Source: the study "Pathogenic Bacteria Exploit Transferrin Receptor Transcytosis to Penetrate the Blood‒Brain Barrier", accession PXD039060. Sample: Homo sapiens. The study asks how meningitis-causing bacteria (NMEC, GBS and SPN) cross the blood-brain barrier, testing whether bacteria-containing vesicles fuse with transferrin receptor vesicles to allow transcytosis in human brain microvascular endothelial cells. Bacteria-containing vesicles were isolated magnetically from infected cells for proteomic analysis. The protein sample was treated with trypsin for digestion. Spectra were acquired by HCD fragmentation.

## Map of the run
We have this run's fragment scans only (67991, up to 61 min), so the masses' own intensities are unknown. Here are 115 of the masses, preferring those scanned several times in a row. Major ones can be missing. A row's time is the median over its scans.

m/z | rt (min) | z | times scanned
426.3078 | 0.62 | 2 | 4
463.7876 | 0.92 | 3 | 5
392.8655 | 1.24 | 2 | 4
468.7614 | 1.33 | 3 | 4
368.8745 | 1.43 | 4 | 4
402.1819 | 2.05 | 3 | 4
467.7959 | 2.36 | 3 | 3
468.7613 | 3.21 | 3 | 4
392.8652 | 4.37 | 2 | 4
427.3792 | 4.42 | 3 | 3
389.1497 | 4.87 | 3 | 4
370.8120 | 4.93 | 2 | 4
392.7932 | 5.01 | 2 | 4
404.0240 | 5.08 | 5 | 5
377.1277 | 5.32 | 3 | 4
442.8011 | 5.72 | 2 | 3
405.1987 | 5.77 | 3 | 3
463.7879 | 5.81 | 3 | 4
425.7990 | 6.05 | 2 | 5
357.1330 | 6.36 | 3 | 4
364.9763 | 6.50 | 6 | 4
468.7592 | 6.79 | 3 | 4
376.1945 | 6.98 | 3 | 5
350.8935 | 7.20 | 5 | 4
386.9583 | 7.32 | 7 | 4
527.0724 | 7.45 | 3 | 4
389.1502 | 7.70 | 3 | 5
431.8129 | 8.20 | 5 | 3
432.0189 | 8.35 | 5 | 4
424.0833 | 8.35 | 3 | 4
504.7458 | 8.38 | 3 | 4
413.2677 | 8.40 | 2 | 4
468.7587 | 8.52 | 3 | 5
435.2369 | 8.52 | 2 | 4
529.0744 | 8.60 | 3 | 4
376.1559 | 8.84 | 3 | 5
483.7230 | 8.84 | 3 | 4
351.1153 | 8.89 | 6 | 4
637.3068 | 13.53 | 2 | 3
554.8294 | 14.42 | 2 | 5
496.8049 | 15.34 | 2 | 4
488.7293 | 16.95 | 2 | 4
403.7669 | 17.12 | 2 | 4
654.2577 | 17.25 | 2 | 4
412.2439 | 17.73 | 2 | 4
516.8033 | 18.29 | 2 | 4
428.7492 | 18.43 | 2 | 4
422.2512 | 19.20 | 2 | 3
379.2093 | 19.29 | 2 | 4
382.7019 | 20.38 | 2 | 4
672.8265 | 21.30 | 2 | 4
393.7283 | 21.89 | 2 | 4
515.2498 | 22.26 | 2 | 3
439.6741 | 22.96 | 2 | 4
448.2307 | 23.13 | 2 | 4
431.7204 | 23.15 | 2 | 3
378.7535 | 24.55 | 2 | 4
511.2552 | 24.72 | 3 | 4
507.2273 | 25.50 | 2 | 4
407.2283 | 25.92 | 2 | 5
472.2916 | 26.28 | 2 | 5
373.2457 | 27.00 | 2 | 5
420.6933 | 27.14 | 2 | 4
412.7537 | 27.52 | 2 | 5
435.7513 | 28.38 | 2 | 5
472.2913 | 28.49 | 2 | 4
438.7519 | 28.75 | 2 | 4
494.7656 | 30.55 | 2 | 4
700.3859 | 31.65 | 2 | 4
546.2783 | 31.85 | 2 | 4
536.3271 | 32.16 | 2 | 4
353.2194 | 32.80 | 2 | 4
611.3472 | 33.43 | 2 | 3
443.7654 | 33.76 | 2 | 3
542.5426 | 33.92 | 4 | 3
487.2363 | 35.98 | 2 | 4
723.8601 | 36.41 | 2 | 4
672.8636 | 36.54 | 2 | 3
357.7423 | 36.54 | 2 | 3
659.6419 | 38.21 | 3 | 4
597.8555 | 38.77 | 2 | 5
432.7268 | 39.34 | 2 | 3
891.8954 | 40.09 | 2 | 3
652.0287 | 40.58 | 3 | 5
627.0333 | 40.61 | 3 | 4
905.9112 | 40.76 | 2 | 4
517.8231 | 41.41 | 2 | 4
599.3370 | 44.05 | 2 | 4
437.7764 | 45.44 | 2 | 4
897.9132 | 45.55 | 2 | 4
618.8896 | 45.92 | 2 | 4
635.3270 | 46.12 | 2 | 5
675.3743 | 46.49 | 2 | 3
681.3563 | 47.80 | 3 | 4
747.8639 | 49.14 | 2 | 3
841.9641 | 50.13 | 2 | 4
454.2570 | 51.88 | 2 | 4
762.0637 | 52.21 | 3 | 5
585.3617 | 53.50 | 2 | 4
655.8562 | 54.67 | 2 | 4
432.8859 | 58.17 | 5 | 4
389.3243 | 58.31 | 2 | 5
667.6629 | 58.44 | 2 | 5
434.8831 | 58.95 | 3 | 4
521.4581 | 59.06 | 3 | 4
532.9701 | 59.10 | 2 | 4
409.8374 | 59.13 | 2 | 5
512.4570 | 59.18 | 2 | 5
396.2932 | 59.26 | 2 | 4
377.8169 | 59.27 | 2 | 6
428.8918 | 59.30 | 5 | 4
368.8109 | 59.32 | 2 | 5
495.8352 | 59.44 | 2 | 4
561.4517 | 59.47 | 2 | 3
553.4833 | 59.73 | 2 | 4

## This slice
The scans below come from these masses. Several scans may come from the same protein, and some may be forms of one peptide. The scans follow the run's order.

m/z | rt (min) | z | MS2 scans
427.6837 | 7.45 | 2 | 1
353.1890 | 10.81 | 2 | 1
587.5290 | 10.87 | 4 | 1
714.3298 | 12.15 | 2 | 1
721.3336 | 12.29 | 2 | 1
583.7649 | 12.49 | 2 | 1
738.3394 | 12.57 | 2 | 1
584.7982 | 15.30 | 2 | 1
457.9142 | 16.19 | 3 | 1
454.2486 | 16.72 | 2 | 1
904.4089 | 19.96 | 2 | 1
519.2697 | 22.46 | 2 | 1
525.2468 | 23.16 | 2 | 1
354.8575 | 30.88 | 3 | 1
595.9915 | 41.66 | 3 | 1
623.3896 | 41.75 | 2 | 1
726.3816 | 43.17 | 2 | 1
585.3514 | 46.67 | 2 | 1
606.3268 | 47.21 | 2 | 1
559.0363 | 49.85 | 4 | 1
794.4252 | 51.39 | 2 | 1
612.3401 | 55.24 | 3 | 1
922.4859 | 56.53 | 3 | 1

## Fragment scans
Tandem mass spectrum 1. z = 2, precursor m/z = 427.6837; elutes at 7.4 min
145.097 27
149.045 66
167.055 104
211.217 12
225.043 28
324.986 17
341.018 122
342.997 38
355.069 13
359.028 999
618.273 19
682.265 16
Ion assignments: a2 (145.10) | y6-CH4SO (618.27) | y6 (682.27)
Peptide: TAGESDM[+15.9949]K
Chance of being right: 60%
Could also be: another sequence or form (40%)

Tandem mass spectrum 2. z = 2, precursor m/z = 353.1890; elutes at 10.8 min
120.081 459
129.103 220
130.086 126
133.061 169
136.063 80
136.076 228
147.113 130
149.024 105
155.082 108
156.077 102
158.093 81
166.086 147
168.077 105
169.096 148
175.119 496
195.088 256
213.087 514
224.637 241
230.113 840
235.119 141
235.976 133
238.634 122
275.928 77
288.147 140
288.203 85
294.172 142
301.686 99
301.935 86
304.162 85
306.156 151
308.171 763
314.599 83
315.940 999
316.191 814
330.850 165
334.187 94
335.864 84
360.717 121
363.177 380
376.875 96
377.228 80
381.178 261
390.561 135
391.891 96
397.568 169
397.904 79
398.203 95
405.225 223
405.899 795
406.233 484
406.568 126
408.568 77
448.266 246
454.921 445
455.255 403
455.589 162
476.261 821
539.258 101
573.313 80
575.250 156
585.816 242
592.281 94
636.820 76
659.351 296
Ion assignments: y1-NH3 (158.09) | y1 (175.12) | b3 (230.11) | y4++ (238.63) | y3 (405.23) | y4 (476.26)
Peptide: ASAAMVR
Chance of being right: 65%
Could also be: another sequence or form (35%)

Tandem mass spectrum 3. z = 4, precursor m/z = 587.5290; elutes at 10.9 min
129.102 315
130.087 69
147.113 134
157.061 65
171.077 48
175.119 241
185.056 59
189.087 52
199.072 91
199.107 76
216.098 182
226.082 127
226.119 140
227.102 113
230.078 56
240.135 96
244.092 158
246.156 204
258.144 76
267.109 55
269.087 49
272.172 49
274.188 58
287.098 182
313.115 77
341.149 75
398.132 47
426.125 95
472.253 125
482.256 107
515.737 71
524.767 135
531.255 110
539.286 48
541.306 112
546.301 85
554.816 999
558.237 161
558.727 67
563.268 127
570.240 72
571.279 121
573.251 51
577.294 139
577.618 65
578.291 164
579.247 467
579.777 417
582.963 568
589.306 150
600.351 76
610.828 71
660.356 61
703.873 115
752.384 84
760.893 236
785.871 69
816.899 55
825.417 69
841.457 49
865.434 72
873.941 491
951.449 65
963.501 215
Ion assignments: y1 (175.12) | a2 (216.10) | b2-H2O (226.08) | internal GAP (226.12) | b2 (244.09) | y2 (246.16) | internal DNG (287.10) | y4 (472.25) | y8++ (482.26) | y9++ (546.30) | y15+++ (582.96) | internal PHEKP (589.31) | y5 (600.35) | y10++ (610.83) | y11++ (660.36) | y12++ (703.87) | y13-NH3++ (752.38) | y13++ (760.89) | y14-NH3++ (816.90) | y14++ (825.42) | y15-NH3++ (865.43) | y15++ (873.94) | y8 (963.50)
Peptide: NEDNGAPENSVEKPHEKPEAR
Chance of being right: 99%

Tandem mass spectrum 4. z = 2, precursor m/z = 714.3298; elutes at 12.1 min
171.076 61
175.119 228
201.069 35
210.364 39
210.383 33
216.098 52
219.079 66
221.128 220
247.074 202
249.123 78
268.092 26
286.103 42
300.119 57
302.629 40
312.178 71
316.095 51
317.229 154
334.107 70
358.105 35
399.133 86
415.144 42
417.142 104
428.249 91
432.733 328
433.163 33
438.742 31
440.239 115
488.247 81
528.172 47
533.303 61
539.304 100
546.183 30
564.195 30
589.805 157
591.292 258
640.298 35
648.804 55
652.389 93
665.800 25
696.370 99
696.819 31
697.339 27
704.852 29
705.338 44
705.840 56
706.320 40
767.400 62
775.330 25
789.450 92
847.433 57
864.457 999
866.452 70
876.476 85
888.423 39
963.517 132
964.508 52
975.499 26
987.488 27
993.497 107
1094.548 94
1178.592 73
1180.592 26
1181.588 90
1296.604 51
Ion assignments: y1 (175.12) | a2 (219.08) | b2 (247.07) | b3-H2O (316.10) | y2 (317.23) | b3 (334.11) | b4-H2O (417.14) | y7++ (432.73) | y8-H2O++ (488.25) | y4 (533.30) | b5-H2O (546.18) | b5 (564.20) | y10++ (591.29) | y11-NH3++ (640.30) | y11++ (648.80) | y5 (696.37) | y6 (767.40) | y7-NH3 (847.43) | y7 (864.46) | y8-H2O (975.50) | y8 (993.50) | y9 (1094.55) | y10 (1181.59) | y11 (1296.60)
Peptide: MDSTEPAYSEK[+14.0157]R
Chance of being right: 90%

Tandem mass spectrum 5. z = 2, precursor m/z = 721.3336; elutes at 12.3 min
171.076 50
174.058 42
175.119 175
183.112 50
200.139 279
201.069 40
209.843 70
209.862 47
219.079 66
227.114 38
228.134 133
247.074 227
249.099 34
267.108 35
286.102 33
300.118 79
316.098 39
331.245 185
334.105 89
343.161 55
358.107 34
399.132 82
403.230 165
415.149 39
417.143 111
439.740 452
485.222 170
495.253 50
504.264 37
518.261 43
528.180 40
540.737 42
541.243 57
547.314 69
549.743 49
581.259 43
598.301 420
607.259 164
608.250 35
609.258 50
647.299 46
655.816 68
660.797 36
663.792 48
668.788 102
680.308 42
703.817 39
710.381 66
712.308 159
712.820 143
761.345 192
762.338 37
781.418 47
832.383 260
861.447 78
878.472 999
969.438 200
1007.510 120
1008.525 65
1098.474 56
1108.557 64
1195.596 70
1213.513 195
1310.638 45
Relative to scan 4, the neutral mass is about 14.01 Da heavier. Recurring here: scan 4's b2, b3 and y1. Moved by the same mass: scan 4's y2 to 331.25, y4 to 547.31, y5 to 710.38, y6 to 781.42, y7 to 878.47.
Ion assignments: y1 (175.12) | a2 (219.08) | b2 (247.07) | b3-H2O (316.10) | y2 (331.25) | b3 (334.11) | b4-H2O (417.14) | y7++ (439.74) | y8-H2O++ (495.25) | y8++ (504.26) | y4 (547.31) | y10++ (598.30) | y11-NH3++ (647.30) | y11++ (655.82) | y5 (710.38) | prec-NH3++ (712.82) | y6 (781.42) | y7-NH3 (861.45) | y7 (878.47) | y8 (1007.51) | y9 (1108.56) | y10 (1195.60)
Peptide: MDSTEPAYSEK[+28.0313]R
Chance of being right: 90%

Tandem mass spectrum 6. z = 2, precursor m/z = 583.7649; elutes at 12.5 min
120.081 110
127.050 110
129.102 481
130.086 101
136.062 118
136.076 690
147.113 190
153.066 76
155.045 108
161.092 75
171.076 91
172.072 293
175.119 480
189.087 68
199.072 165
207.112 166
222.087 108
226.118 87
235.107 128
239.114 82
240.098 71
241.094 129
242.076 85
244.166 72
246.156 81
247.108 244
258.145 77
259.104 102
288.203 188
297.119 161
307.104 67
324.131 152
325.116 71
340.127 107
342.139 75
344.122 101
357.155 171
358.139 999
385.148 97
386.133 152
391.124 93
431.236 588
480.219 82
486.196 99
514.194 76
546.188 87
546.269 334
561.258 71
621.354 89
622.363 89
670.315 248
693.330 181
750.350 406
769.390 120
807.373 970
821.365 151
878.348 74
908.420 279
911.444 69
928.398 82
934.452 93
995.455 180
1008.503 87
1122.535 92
Ion assignments: Imm-F (120.08) | b2-NH3 (155.05) | b2 (172.07) | y1 (175.12) | b3-H2O (241.09) | b3-NH3 (242.08) | y2 (246.16) | b3 (259.10) | b4-H2O (342.14) | y4 (431.24) | y5 (546.27) | y6 (693.33) | y7 (750.35) | y8 (807.37) | y9 (908.42) | y10 (995.46)
Peptide: GNSTGGFDGQAR
Chance of being right: 99%

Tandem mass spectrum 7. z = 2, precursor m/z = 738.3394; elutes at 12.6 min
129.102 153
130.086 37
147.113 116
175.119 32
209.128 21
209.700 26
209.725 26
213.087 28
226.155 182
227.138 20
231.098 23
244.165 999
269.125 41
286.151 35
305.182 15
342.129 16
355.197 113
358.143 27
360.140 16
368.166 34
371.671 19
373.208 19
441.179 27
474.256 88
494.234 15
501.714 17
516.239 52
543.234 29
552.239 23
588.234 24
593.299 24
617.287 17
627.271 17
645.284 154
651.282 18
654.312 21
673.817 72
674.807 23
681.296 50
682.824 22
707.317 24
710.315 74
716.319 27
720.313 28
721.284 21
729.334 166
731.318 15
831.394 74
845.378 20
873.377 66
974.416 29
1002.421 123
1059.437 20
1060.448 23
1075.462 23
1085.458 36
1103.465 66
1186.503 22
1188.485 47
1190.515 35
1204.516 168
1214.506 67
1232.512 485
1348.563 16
Ion assignments: y1-H2O (129.10) | y1-NH3 (130.09) | y1 (147.11) | internal TE-H2O (213.09) | y2-H2O (226.16) | y2-NH3 (227.14) | internal TE (231.10) | y2 (244.17) | b2-NH3 (269.13) | b2 (286.15) | internal TEE-H2O (342.13) | y3-H2O (355.20) | internal EPM (358.14) | internal TEE (360.14) | b6++ (371.67) | y3 (373.21) | y4 (474.26) | b8++ (501.71) | b4 (516.24) | b9-H2O++ (543.23) | b9++ (552.24) | internal PMETE (588.23) | a5 (617.29) | b5-H2O (627.27) | b5 (645.28) | y11++ (673.82) | prec-H2O++ (729.33) | y7 (831.39) | a7 (845.38) | b7 (873.38) | b8 (1002.42) | b9-H2O (1085.46) | b9 (1103.47) | y10 (1190.52) | a10 (1204.52) | b10-H2O (1214.51) | b10 (1232.51)
Peptide: ERTEEPMETEPK
Chance of being right: 99%

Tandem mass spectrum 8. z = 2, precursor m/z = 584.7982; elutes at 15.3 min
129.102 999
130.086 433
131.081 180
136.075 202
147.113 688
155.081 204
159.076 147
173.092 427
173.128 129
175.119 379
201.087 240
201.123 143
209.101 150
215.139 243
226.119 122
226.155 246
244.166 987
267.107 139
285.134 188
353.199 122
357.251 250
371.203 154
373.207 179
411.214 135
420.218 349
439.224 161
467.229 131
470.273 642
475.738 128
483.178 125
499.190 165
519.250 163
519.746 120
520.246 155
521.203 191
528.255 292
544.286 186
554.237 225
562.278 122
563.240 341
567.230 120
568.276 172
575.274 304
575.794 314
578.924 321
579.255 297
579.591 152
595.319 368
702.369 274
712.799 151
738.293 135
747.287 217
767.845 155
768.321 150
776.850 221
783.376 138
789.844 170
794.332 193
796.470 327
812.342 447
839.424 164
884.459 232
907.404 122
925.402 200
Ion assignments: y1-H2O (129.10) | y1-NH3 (130.09) | y1 (147.11) | a2 (173.13) | b2 (201.12) | y2-H2O (226.16) | y2 (244.17) | y3 (357.25) | y7-H2O++ (411.21) | y7++ (420.22) | b4 (467.23) | y8-H2O++ (475.74) | y9-H2O++ (519.25) | y9-NH3++ (519.75) | y9-NH3++ isotope (520.25) | y9++ (528.26) | b5 (568.28) | prec-H2O++ (575.79) | y6 (702.37) | b7-H2O (794.33) | b7 (812.34) | y7 (839.42) | b8-H2O (907.40)
Peptide: LSEHTEDLPK
Chance of being right: 99%

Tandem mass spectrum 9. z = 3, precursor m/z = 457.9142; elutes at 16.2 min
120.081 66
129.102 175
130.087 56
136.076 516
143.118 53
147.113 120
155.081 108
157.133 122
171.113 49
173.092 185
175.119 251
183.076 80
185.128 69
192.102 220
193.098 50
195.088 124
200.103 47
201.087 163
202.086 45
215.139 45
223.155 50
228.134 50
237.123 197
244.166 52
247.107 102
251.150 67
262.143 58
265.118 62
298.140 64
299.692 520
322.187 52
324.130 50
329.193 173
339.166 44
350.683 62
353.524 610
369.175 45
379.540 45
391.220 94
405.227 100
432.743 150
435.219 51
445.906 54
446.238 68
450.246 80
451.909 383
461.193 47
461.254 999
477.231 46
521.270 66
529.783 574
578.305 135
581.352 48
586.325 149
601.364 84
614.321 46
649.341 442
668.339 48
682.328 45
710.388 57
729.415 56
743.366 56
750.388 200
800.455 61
Ion assignments: internal PG (155.08) | internal AL-CO (157.13) | a2 (173.09) | y1 (175.12) | b2-H2O (183.08) | internal AL (185.13) | internal HG (195.09) | b2 (201.09) | internal LH-CO (223.16) | internal LH (251.15) | y5++ (299.69) | internal ALH (322.19) | internal GHE (324.13) | y3 (329.19) | y9+++ (353.52) | y10+++ (391.22) | y7++ (432.74) | b8-H2O++ (435.22) | prec-H2O+++ (451.91) | y8++ (461.25) | y9-NH3++ (521.27) | y9++ (529.78) | y5-NH3 (581.35) | y10++ (586.33) | y6-NH3 (710.39)
Peptide: EALHGHELRPGR
Chance of being right: 99%

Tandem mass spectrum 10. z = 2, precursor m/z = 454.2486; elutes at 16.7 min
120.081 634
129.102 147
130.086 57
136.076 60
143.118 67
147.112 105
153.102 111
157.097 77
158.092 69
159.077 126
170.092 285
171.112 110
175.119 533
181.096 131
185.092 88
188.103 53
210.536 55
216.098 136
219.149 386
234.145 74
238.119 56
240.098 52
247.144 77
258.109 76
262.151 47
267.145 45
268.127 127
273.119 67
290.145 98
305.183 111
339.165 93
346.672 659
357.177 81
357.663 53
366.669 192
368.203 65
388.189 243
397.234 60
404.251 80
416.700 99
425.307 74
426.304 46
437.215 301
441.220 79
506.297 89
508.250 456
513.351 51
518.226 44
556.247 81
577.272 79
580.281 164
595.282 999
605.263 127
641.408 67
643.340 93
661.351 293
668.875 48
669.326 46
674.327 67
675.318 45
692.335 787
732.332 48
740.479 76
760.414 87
Ion assignments: Imm-F (120.08) | y1-H2O (129.10) | y1-NH3 (130.09) | y1 (147.11) | a2 (219.15) | y2 (234.15) | b2 (247.14) | y3 (305.18) | internal VEQ-H2O (339.17) | internal VEQ (357.18) | y4 (404.25) | y6-H2O (643.34) | y6 (661.35) | y7 (760.41)
Peptide: FVEQVASK
Chance of being right: 90%

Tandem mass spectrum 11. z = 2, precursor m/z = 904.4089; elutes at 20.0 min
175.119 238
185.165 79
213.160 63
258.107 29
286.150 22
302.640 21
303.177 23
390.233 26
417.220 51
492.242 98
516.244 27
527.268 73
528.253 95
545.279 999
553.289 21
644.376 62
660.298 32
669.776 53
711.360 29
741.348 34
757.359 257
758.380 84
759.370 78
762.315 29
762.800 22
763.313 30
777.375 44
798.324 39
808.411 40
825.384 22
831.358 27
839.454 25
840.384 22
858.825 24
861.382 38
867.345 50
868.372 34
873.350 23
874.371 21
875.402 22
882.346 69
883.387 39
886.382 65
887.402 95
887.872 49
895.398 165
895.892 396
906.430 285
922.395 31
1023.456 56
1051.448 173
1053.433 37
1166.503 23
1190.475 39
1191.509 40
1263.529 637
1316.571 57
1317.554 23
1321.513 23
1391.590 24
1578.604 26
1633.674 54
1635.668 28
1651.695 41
Ion assignments: y1 (175.12) | a2 (185.17) | b2 (213.16) | y2-NH3 (286.15) | y2 (303.18) | y4 (417.22) | b5 (492.24) | y5-NH3 (528.25) | y5 (545.28) | y6 (660.30) | y7 (757.36) | y14++ (762.80) | y15++ (798.32) | prec-H2O++ (895.40) | prec-NH3++ (895.89) | a10 (1023.46) | b10 (1051.45) | b12 (1263.53) | y12 (1316.57) | b13 (1391.59) | b16 (1633.67)
Peptide: LVAGEMGQNEPDQGGQR plus a sodium ion in place of a proton (+21.982 Da), site not determined
Chance of being right: 90%

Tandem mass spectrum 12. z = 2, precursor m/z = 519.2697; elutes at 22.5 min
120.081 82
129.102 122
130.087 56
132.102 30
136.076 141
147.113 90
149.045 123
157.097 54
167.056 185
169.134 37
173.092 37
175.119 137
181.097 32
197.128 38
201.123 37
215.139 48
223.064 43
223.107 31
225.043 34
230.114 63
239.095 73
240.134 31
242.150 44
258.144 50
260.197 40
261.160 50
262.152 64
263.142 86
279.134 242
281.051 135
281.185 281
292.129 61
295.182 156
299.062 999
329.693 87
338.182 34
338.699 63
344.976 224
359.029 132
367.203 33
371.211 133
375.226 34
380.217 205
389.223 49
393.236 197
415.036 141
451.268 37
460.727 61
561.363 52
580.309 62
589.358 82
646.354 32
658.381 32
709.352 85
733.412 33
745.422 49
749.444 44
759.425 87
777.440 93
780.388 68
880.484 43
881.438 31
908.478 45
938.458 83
Ion assignments: Imm-Y (136.08) | y1 (175.12) | b2-H2O (240.13) | b2 (258.14) | y2 (338.18) | y4 (580.31) | y5 (709.35) | y6 (780.39)
Peptide: KEAEIEYR
Chance of being right: 90%

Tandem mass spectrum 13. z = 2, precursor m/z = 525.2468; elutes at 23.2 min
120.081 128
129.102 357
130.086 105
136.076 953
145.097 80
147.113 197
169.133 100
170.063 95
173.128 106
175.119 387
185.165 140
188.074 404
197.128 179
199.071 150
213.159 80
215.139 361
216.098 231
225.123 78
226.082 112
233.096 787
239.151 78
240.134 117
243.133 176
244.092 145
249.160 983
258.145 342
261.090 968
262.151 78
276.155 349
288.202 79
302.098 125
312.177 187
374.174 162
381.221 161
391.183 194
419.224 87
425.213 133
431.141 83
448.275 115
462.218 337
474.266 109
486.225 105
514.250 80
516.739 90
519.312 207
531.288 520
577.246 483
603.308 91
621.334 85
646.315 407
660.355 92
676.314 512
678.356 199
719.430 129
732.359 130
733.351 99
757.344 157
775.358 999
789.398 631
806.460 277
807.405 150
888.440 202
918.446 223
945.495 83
Ion assignments: y1-H2O (129.10) | y1-NH3 (130.09) | y1 (147.11) | a2 (233.10) | y2-H2O (258.15) | b2 (261.09) | y2 (276.16) | internal DAD (302.10) | b3 (374.17) | y3 (391.18) | internal DADE (431.14) | y4 (462.22) | y5 (577.25) | y6 (676.31) | y7 (789.40) | y8 (918.45)
Peptide: MEIVDADEK
Chance of being right: 99%

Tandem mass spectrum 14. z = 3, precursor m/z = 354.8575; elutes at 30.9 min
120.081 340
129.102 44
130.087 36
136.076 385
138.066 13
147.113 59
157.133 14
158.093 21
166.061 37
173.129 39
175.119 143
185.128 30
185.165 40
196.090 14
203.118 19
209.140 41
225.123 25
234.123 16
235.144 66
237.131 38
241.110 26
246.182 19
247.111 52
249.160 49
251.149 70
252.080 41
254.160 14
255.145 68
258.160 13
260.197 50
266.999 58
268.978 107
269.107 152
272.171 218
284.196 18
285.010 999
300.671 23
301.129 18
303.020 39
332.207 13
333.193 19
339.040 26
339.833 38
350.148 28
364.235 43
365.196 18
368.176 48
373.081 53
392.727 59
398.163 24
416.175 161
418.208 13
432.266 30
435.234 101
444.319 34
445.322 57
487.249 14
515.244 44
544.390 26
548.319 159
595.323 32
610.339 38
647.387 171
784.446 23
Ion assignments: Imm-F (120.08) | Imm-Y (136.08) | y1-NH3 (158.09) | y1 (175.12) | internal MH-CO (241.11) | y2-H2O (254.16) | y2-NH3 (255.15) | internal MH (269.11) | y2 (272.17) | internal MHV (368.18) | y6++ (392.73) | b3-H2O (398.16) | b3 (416.18) | y3-NH3 (418.21) | y3 (435.23) | a4 (487.25) | b4 (515.24) | y4 (548.32) | y5 (647.39) | y6 (784.45)
Peptide: FMHVLYPR
Chance of being right: 99%

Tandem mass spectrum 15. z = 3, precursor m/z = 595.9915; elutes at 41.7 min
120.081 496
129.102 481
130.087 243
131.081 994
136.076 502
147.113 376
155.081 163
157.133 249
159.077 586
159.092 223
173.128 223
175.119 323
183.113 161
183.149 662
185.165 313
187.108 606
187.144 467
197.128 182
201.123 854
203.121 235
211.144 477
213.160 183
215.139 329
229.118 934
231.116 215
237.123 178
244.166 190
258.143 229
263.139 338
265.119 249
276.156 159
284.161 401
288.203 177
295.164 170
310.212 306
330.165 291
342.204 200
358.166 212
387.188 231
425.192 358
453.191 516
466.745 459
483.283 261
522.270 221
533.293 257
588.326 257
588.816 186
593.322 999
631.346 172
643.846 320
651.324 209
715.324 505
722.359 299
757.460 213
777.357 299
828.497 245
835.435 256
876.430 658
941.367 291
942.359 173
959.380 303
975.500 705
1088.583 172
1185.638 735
Ion assignments: y1-H2O (129.10) | y1-NH3 (130.09) | a2 (131.08) | y1 (147.11) | b2 (159.08) | a3 (244.17) | y2-H2O (258.14) | y2 (276.16) | internal PIV (310.21) | internal DLT (330.17) | internal IDL (342.20) | b4 (387.19) | y4 (533.29) | y10++ (593.32) | y11++ (643.85) | y6 (777.36) | y7 (876.43) | y8 (975.50) | y9 (1088.58) | y10 (1185.64)
Peptide: SAIDLTPIVVEDKEEK
Chance of being right: 99%

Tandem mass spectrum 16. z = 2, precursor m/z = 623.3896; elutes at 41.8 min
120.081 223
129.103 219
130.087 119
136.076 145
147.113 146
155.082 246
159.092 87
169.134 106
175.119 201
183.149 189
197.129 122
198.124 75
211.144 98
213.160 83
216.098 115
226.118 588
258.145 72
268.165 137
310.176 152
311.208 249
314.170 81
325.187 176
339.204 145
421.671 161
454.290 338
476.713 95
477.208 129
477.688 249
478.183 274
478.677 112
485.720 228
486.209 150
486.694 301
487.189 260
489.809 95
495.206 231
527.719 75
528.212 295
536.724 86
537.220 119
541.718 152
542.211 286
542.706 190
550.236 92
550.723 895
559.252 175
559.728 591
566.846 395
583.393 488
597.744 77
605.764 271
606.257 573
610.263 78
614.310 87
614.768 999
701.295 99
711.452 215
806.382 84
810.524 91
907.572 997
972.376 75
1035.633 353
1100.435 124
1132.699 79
Ion assignments: y1 (175.12) | a2 (183.15) | b2 (211.14) | internal PGA (226.12) | b3 (268.17) | a4 (311.21) | internal PVQ (325.19) | b4 (339.20) | y8++ (454.29) | y9++ (489.81) | y11++ (566.85) | y5 (583.39) | y6 (711.45) | y7 (810.52) | y8 (907.57) | y10 (1035.63)
Peptide: IPGAPVQPVVLR
Chance of being right: 99%

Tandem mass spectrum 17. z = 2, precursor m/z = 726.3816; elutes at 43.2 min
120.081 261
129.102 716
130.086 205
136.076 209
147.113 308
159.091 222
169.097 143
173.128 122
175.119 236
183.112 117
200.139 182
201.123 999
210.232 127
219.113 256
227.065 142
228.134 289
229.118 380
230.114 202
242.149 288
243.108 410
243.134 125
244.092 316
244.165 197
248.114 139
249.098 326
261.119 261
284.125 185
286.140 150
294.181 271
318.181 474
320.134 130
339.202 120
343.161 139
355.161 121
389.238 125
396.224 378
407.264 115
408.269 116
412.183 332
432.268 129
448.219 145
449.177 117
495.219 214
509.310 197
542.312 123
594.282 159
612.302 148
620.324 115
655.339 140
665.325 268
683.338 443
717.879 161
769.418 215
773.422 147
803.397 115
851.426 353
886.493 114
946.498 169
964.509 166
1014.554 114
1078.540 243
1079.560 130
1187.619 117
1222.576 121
Ion assignments: b2 (169.10) | y2-H2O (243.11) | y2-NH3 (244.09) | y2 (261.12) | internal PGE (284.13) | b4 (355.16) | internal PALN (396.22) | internal PGEQ (412.18) | internal PALNL (509.31) | internal PGEQTV (612.30) | y6-NH3 (655.34) | b7-H2O (665.33) | b7 (683.34) | y7 (769.42) | b9 (851.43) | b10-H2O (946.50) | b10 (964.51)
Peptide: APGEQTVPALNLQN
Chance of being right: 99%

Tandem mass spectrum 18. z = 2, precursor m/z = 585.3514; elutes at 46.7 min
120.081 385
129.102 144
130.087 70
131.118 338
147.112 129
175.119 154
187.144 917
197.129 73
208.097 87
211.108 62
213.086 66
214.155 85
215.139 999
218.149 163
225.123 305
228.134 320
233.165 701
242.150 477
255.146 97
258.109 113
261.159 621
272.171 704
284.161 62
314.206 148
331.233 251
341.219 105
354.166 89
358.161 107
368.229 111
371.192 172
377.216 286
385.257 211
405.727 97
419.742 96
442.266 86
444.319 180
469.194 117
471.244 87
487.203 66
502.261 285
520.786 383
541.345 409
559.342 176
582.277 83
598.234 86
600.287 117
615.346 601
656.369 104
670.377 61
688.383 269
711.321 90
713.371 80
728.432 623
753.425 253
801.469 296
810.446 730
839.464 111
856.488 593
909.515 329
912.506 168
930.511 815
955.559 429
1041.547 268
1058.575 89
Ion assignments: y1 (175.12) | a2 (187.14) | b2-H2O (197.13) | b2 (215.14) | y2-NH3 (255.15) | y2 (272.17) | b3 (314.21) | internal LVQ (341.22) | y7-H2O++ (419.74) | b4 (442.27) | y4 (502.26) | y5 (615.35) | y6 (728.43) | y7-NH3 (839.46) | y7 (856.49) | y8 (955.56)
Peptide: TLVQILTEPR
Chance of being right: 99%
Probably mixed in: LEELQDILAK/2 at m/z 586.33, with y1 (147.11) | y2 (218.15) | y3 (331.23) | y4 (444.32) | y5 (559.34) | y9 (1058.58)

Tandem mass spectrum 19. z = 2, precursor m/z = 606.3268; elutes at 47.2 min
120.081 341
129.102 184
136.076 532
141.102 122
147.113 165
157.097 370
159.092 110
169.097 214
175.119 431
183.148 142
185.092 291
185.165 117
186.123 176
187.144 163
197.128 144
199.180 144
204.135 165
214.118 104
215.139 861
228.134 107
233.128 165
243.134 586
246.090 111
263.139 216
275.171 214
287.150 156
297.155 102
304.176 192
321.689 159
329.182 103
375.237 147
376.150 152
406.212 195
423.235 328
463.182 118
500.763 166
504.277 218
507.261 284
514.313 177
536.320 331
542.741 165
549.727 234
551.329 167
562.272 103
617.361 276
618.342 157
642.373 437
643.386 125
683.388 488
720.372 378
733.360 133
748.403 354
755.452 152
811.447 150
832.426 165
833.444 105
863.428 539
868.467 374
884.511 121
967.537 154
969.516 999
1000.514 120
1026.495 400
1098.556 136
Ion assignments: Imm-F (120.08) | y1 (175.12) | a2 (215.14) | b2 (243.13) | y3-NH3 (406.21) | y3 (423.24) | y4 (536.32) | y5 (683.39) | y6 (811.45) | y7 (868.47) | y8 (969.52) | y9 (1098.56)
Peptide: LETGQFLTFR
Chance of being right: 99%
Probably mixed in: FRPLQLETINVTMAGK/3 at m/z 606.67, with y1 (147.11) | y2 (204.14) | y3 (275.17) | b2 (304.18) | y5 (507.26) | b4 (514.31) | b5 (642.37) | y7 (720.37) | b6 (755.45)

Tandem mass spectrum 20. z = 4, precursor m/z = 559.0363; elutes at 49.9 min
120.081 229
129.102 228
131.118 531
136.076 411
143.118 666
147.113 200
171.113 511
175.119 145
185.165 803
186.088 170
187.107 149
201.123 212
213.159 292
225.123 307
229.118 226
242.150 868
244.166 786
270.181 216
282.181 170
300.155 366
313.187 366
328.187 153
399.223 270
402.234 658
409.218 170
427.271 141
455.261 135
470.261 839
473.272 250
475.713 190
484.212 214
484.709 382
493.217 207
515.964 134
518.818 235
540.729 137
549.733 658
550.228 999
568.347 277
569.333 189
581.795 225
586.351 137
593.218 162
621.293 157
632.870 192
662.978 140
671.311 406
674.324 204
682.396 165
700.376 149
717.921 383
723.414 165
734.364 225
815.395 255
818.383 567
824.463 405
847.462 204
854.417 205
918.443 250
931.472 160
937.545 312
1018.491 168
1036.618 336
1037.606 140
Ion assignments: y1-H2O (129.10) | y1 (147.11) | a2 (185.17) | y2-NH3 (201.12) | b2 (213.16) | b3 (270.18) | b5 (455.26) | y17++ (854.42) | y19++ (918.44)
Peptide: LVGQGASAVLLDLPNSGGEAQAK, carrying a calcium ion in place of two protons (+37.947 Da) at an undetermined site
Chance of being right: 40%
Could also be: another sequence or form (60%)

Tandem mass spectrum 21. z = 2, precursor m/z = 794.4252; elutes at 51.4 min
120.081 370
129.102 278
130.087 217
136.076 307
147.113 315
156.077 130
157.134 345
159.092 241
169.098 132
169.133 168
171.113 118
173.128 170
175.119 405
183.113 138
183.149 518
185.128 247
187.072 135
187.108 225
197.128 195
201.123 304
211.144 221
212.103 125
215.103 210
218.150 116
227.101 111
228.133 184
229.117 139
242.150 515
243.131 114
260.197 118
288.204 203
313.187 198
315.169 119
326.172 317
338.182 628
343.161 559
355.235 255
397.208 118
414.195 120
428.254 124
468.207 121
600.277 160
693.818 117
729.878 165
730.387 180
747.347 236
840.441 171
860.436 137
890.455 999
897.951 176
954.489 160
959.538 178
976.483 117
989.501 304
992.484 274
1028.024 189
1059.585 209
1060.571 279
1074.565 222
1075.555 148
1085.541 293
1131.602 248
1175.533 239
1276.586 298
Ion assignments: y1-H2O (129.10) | y1-NH3 (130.09) | y1 (147.11) | Imm-W (159.09) | a2 (187.11) | y2-NH3 (201.12) | b2 (215.10) | y2 (218.15) | y4-NH3 (428.25) | y9 (959.54) | y10 (1074.57)
Peptide: VDVSLDGGLTWQVAK
Chance of being right: 90%

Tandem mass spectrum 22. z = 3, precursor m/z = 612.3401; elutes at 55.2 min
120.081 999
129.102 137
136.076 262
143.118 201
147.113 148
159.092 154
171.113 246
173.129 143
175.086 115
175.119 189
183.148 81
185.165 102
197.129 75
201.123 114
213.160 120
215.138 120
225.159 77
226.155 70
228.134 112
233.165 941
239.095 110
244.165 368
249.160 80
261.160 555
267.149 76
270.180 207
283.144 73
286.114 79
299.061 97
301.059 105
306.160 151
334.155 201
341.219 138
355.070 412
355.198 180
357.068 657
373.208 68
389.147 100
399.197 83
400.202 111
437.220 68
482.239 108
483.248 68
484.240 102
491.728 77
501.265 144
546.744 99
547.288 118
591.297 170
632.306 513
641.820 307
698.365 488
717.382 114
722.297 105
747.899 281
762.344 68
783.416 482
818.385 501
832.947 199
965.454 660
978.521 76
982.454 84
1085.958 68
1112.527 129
Ion assignments: -
Peptide: no confident match

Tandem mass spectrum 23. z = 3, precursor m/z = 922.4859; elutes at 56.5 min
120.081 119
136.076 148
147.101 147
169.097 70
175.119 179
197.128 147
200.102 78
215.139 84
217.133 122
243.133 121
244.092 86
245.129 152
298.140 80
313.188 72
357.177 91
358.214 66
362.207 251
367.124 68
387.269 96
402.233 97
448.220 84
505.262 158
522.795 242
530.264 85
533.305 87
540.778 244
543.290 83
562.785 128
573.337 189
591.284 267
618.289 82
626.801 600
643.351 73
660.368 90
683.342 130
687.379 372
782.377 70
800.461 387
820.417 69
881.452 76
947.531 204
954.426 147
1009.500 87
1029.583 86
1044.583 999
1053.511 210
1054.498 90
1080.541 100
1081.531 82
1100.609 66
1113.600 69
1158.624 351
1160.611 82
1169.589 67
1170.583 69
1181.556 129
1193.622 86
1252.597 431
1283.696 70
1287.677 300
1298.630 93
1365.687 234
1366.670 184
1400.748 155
Ion assignments: Imm-F (120.08) | Imm-Y (136.08) | internal PA (169.10) | y1 (175.12) | internal QA (200.10) | internal IE-CO (215.14) | internal PF-CO (217.13) | internal IE (243.13) | internal EN (244.09) | internal PF (245.13) | internal PAE (298.14) | internal QAI (313.19) | internal IEN (357.18) | internal PFL (358.21) | y3 (387.27) | y9++ (522.80) | y5 (573.34) | b11++ (591.28) | b12-NH3++ (618.29) | b12++ (626.80) | b13++ (683.34) | y6 (687.38) | y7 (800.46) | y8 (947.53) | b9 (954.43) | y9 (1044.58) | b10 (1053.51) | y10 (1158.62) | b11 (1181.56) | b12 (1252.60) | y11 (1287.68) | b13 (1365.69) | y12 (1400.75)
Peptide: GDPAEYAHLVQAIIENPFLNGEVIR
Chance of being right: 99%

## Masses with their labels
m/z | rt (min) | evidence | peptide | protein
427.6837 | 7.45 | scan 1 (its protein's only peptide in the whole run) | TAGESDM[+15.9949]K (uncertain) | ELOVL5, if the peptide is right (rests on one peptide)
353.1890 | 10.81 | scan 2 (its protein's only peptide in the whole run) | ASAAMVR (uncertain) | HEATR5B, if the peptide is right (rests on one peptide)
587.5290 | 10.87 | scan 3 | NEDNGAPENSVEKPHEKPEAR | LARP4
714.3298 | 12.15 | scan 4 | MDSTEPAYSEK[+14.0157]R | EEF1A2
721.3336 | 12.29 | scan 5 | MDSTEPAYSEK[+28.0313]R | EEF1A2
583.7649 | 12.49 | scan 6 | GNSTGGFDGQAR | RBM14
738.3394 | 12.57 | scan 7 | ERTEEPMETEPK | CHD4
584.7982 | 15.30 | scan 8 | LSEHTEDLPK | NELFA
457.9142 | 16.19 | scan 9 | EALHGHELRPGR | RBM14
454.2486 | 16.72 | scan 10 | FVEQVASK | LARP4
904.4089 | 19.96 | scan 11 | LVAGEMGQNEPDQGGQR, carrying a sodium ion in place of a proton (+21.982 Da) at an undetermined site | HSD17B10
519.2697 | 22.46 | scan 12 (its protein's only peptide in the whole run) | KEAEIEYR | SLC30A9 (rests on one peptide)
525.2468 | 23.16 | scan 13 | MEIVDADEK | SUPT16H
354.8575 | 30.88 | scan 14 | FMHVLYPR | YIPF6
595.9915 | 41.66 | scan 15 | SAIDLTPIVVEDKEEK | CHD4
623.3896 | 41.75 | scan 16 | IPGAPVQPVVLR | LPCAT1
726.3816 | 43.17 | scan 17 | APGEQTVPALNLQN | SUPT16H
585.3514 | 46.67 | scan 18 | TLVQILTEPR | CLPX
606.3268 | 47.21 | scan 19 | LETGQFLTFR | UBA6
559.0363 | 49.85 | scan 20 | LVGQGASAVLLDLPNSGGEAQAK and a calcium ion in place of two protons (+37.947 Da), position not fixed by the fragments (only a guess) | HSD17B10, if the peptide is right
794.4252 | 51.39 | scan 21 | VDVSLDGGLTWQVAK | SUOX
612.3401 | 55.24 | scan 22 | unknown | -
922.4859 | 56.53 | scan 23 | GDPAEYAHLVQAIIENPFLNGEVIR | HSD17B10

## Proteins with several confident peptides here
- Scans 3 and 10: 2 peptides of La-related protein 4 (LARP4, Q71RC2). These scans cover residues 4-11 and 651-671 of its 724 residues.
- Scans 6 and 9: 2 peptides of RNA-binding protein 14 (RBM14, Q96PK6). These scans cover residues 53-64 and 192-203 of its 669 residues.
- Scans 7 and 15: 2 peptides of Chromodomain-helicase-DNA-binding protein 4 (CHD4, Q14839). These scans cover residues 1625-1636 and 1648-1663 of its 1912 residues.
- Scans 11 and 23: 2 peptides of 3-hydroxyacyl-CoA dehydrogenase type-2 (HSD17B10, Q99714). These scans cover residues 131-147 and 228-252 of its 261 residues. Scan 20 may belong here too.
- Scans 13 and 17: 2 peptides of FACT complex subunit SPT16 (SUPT16H, Q9Y5B9). These scans cover residues 203-211 and 607-620 of its 1047 residues.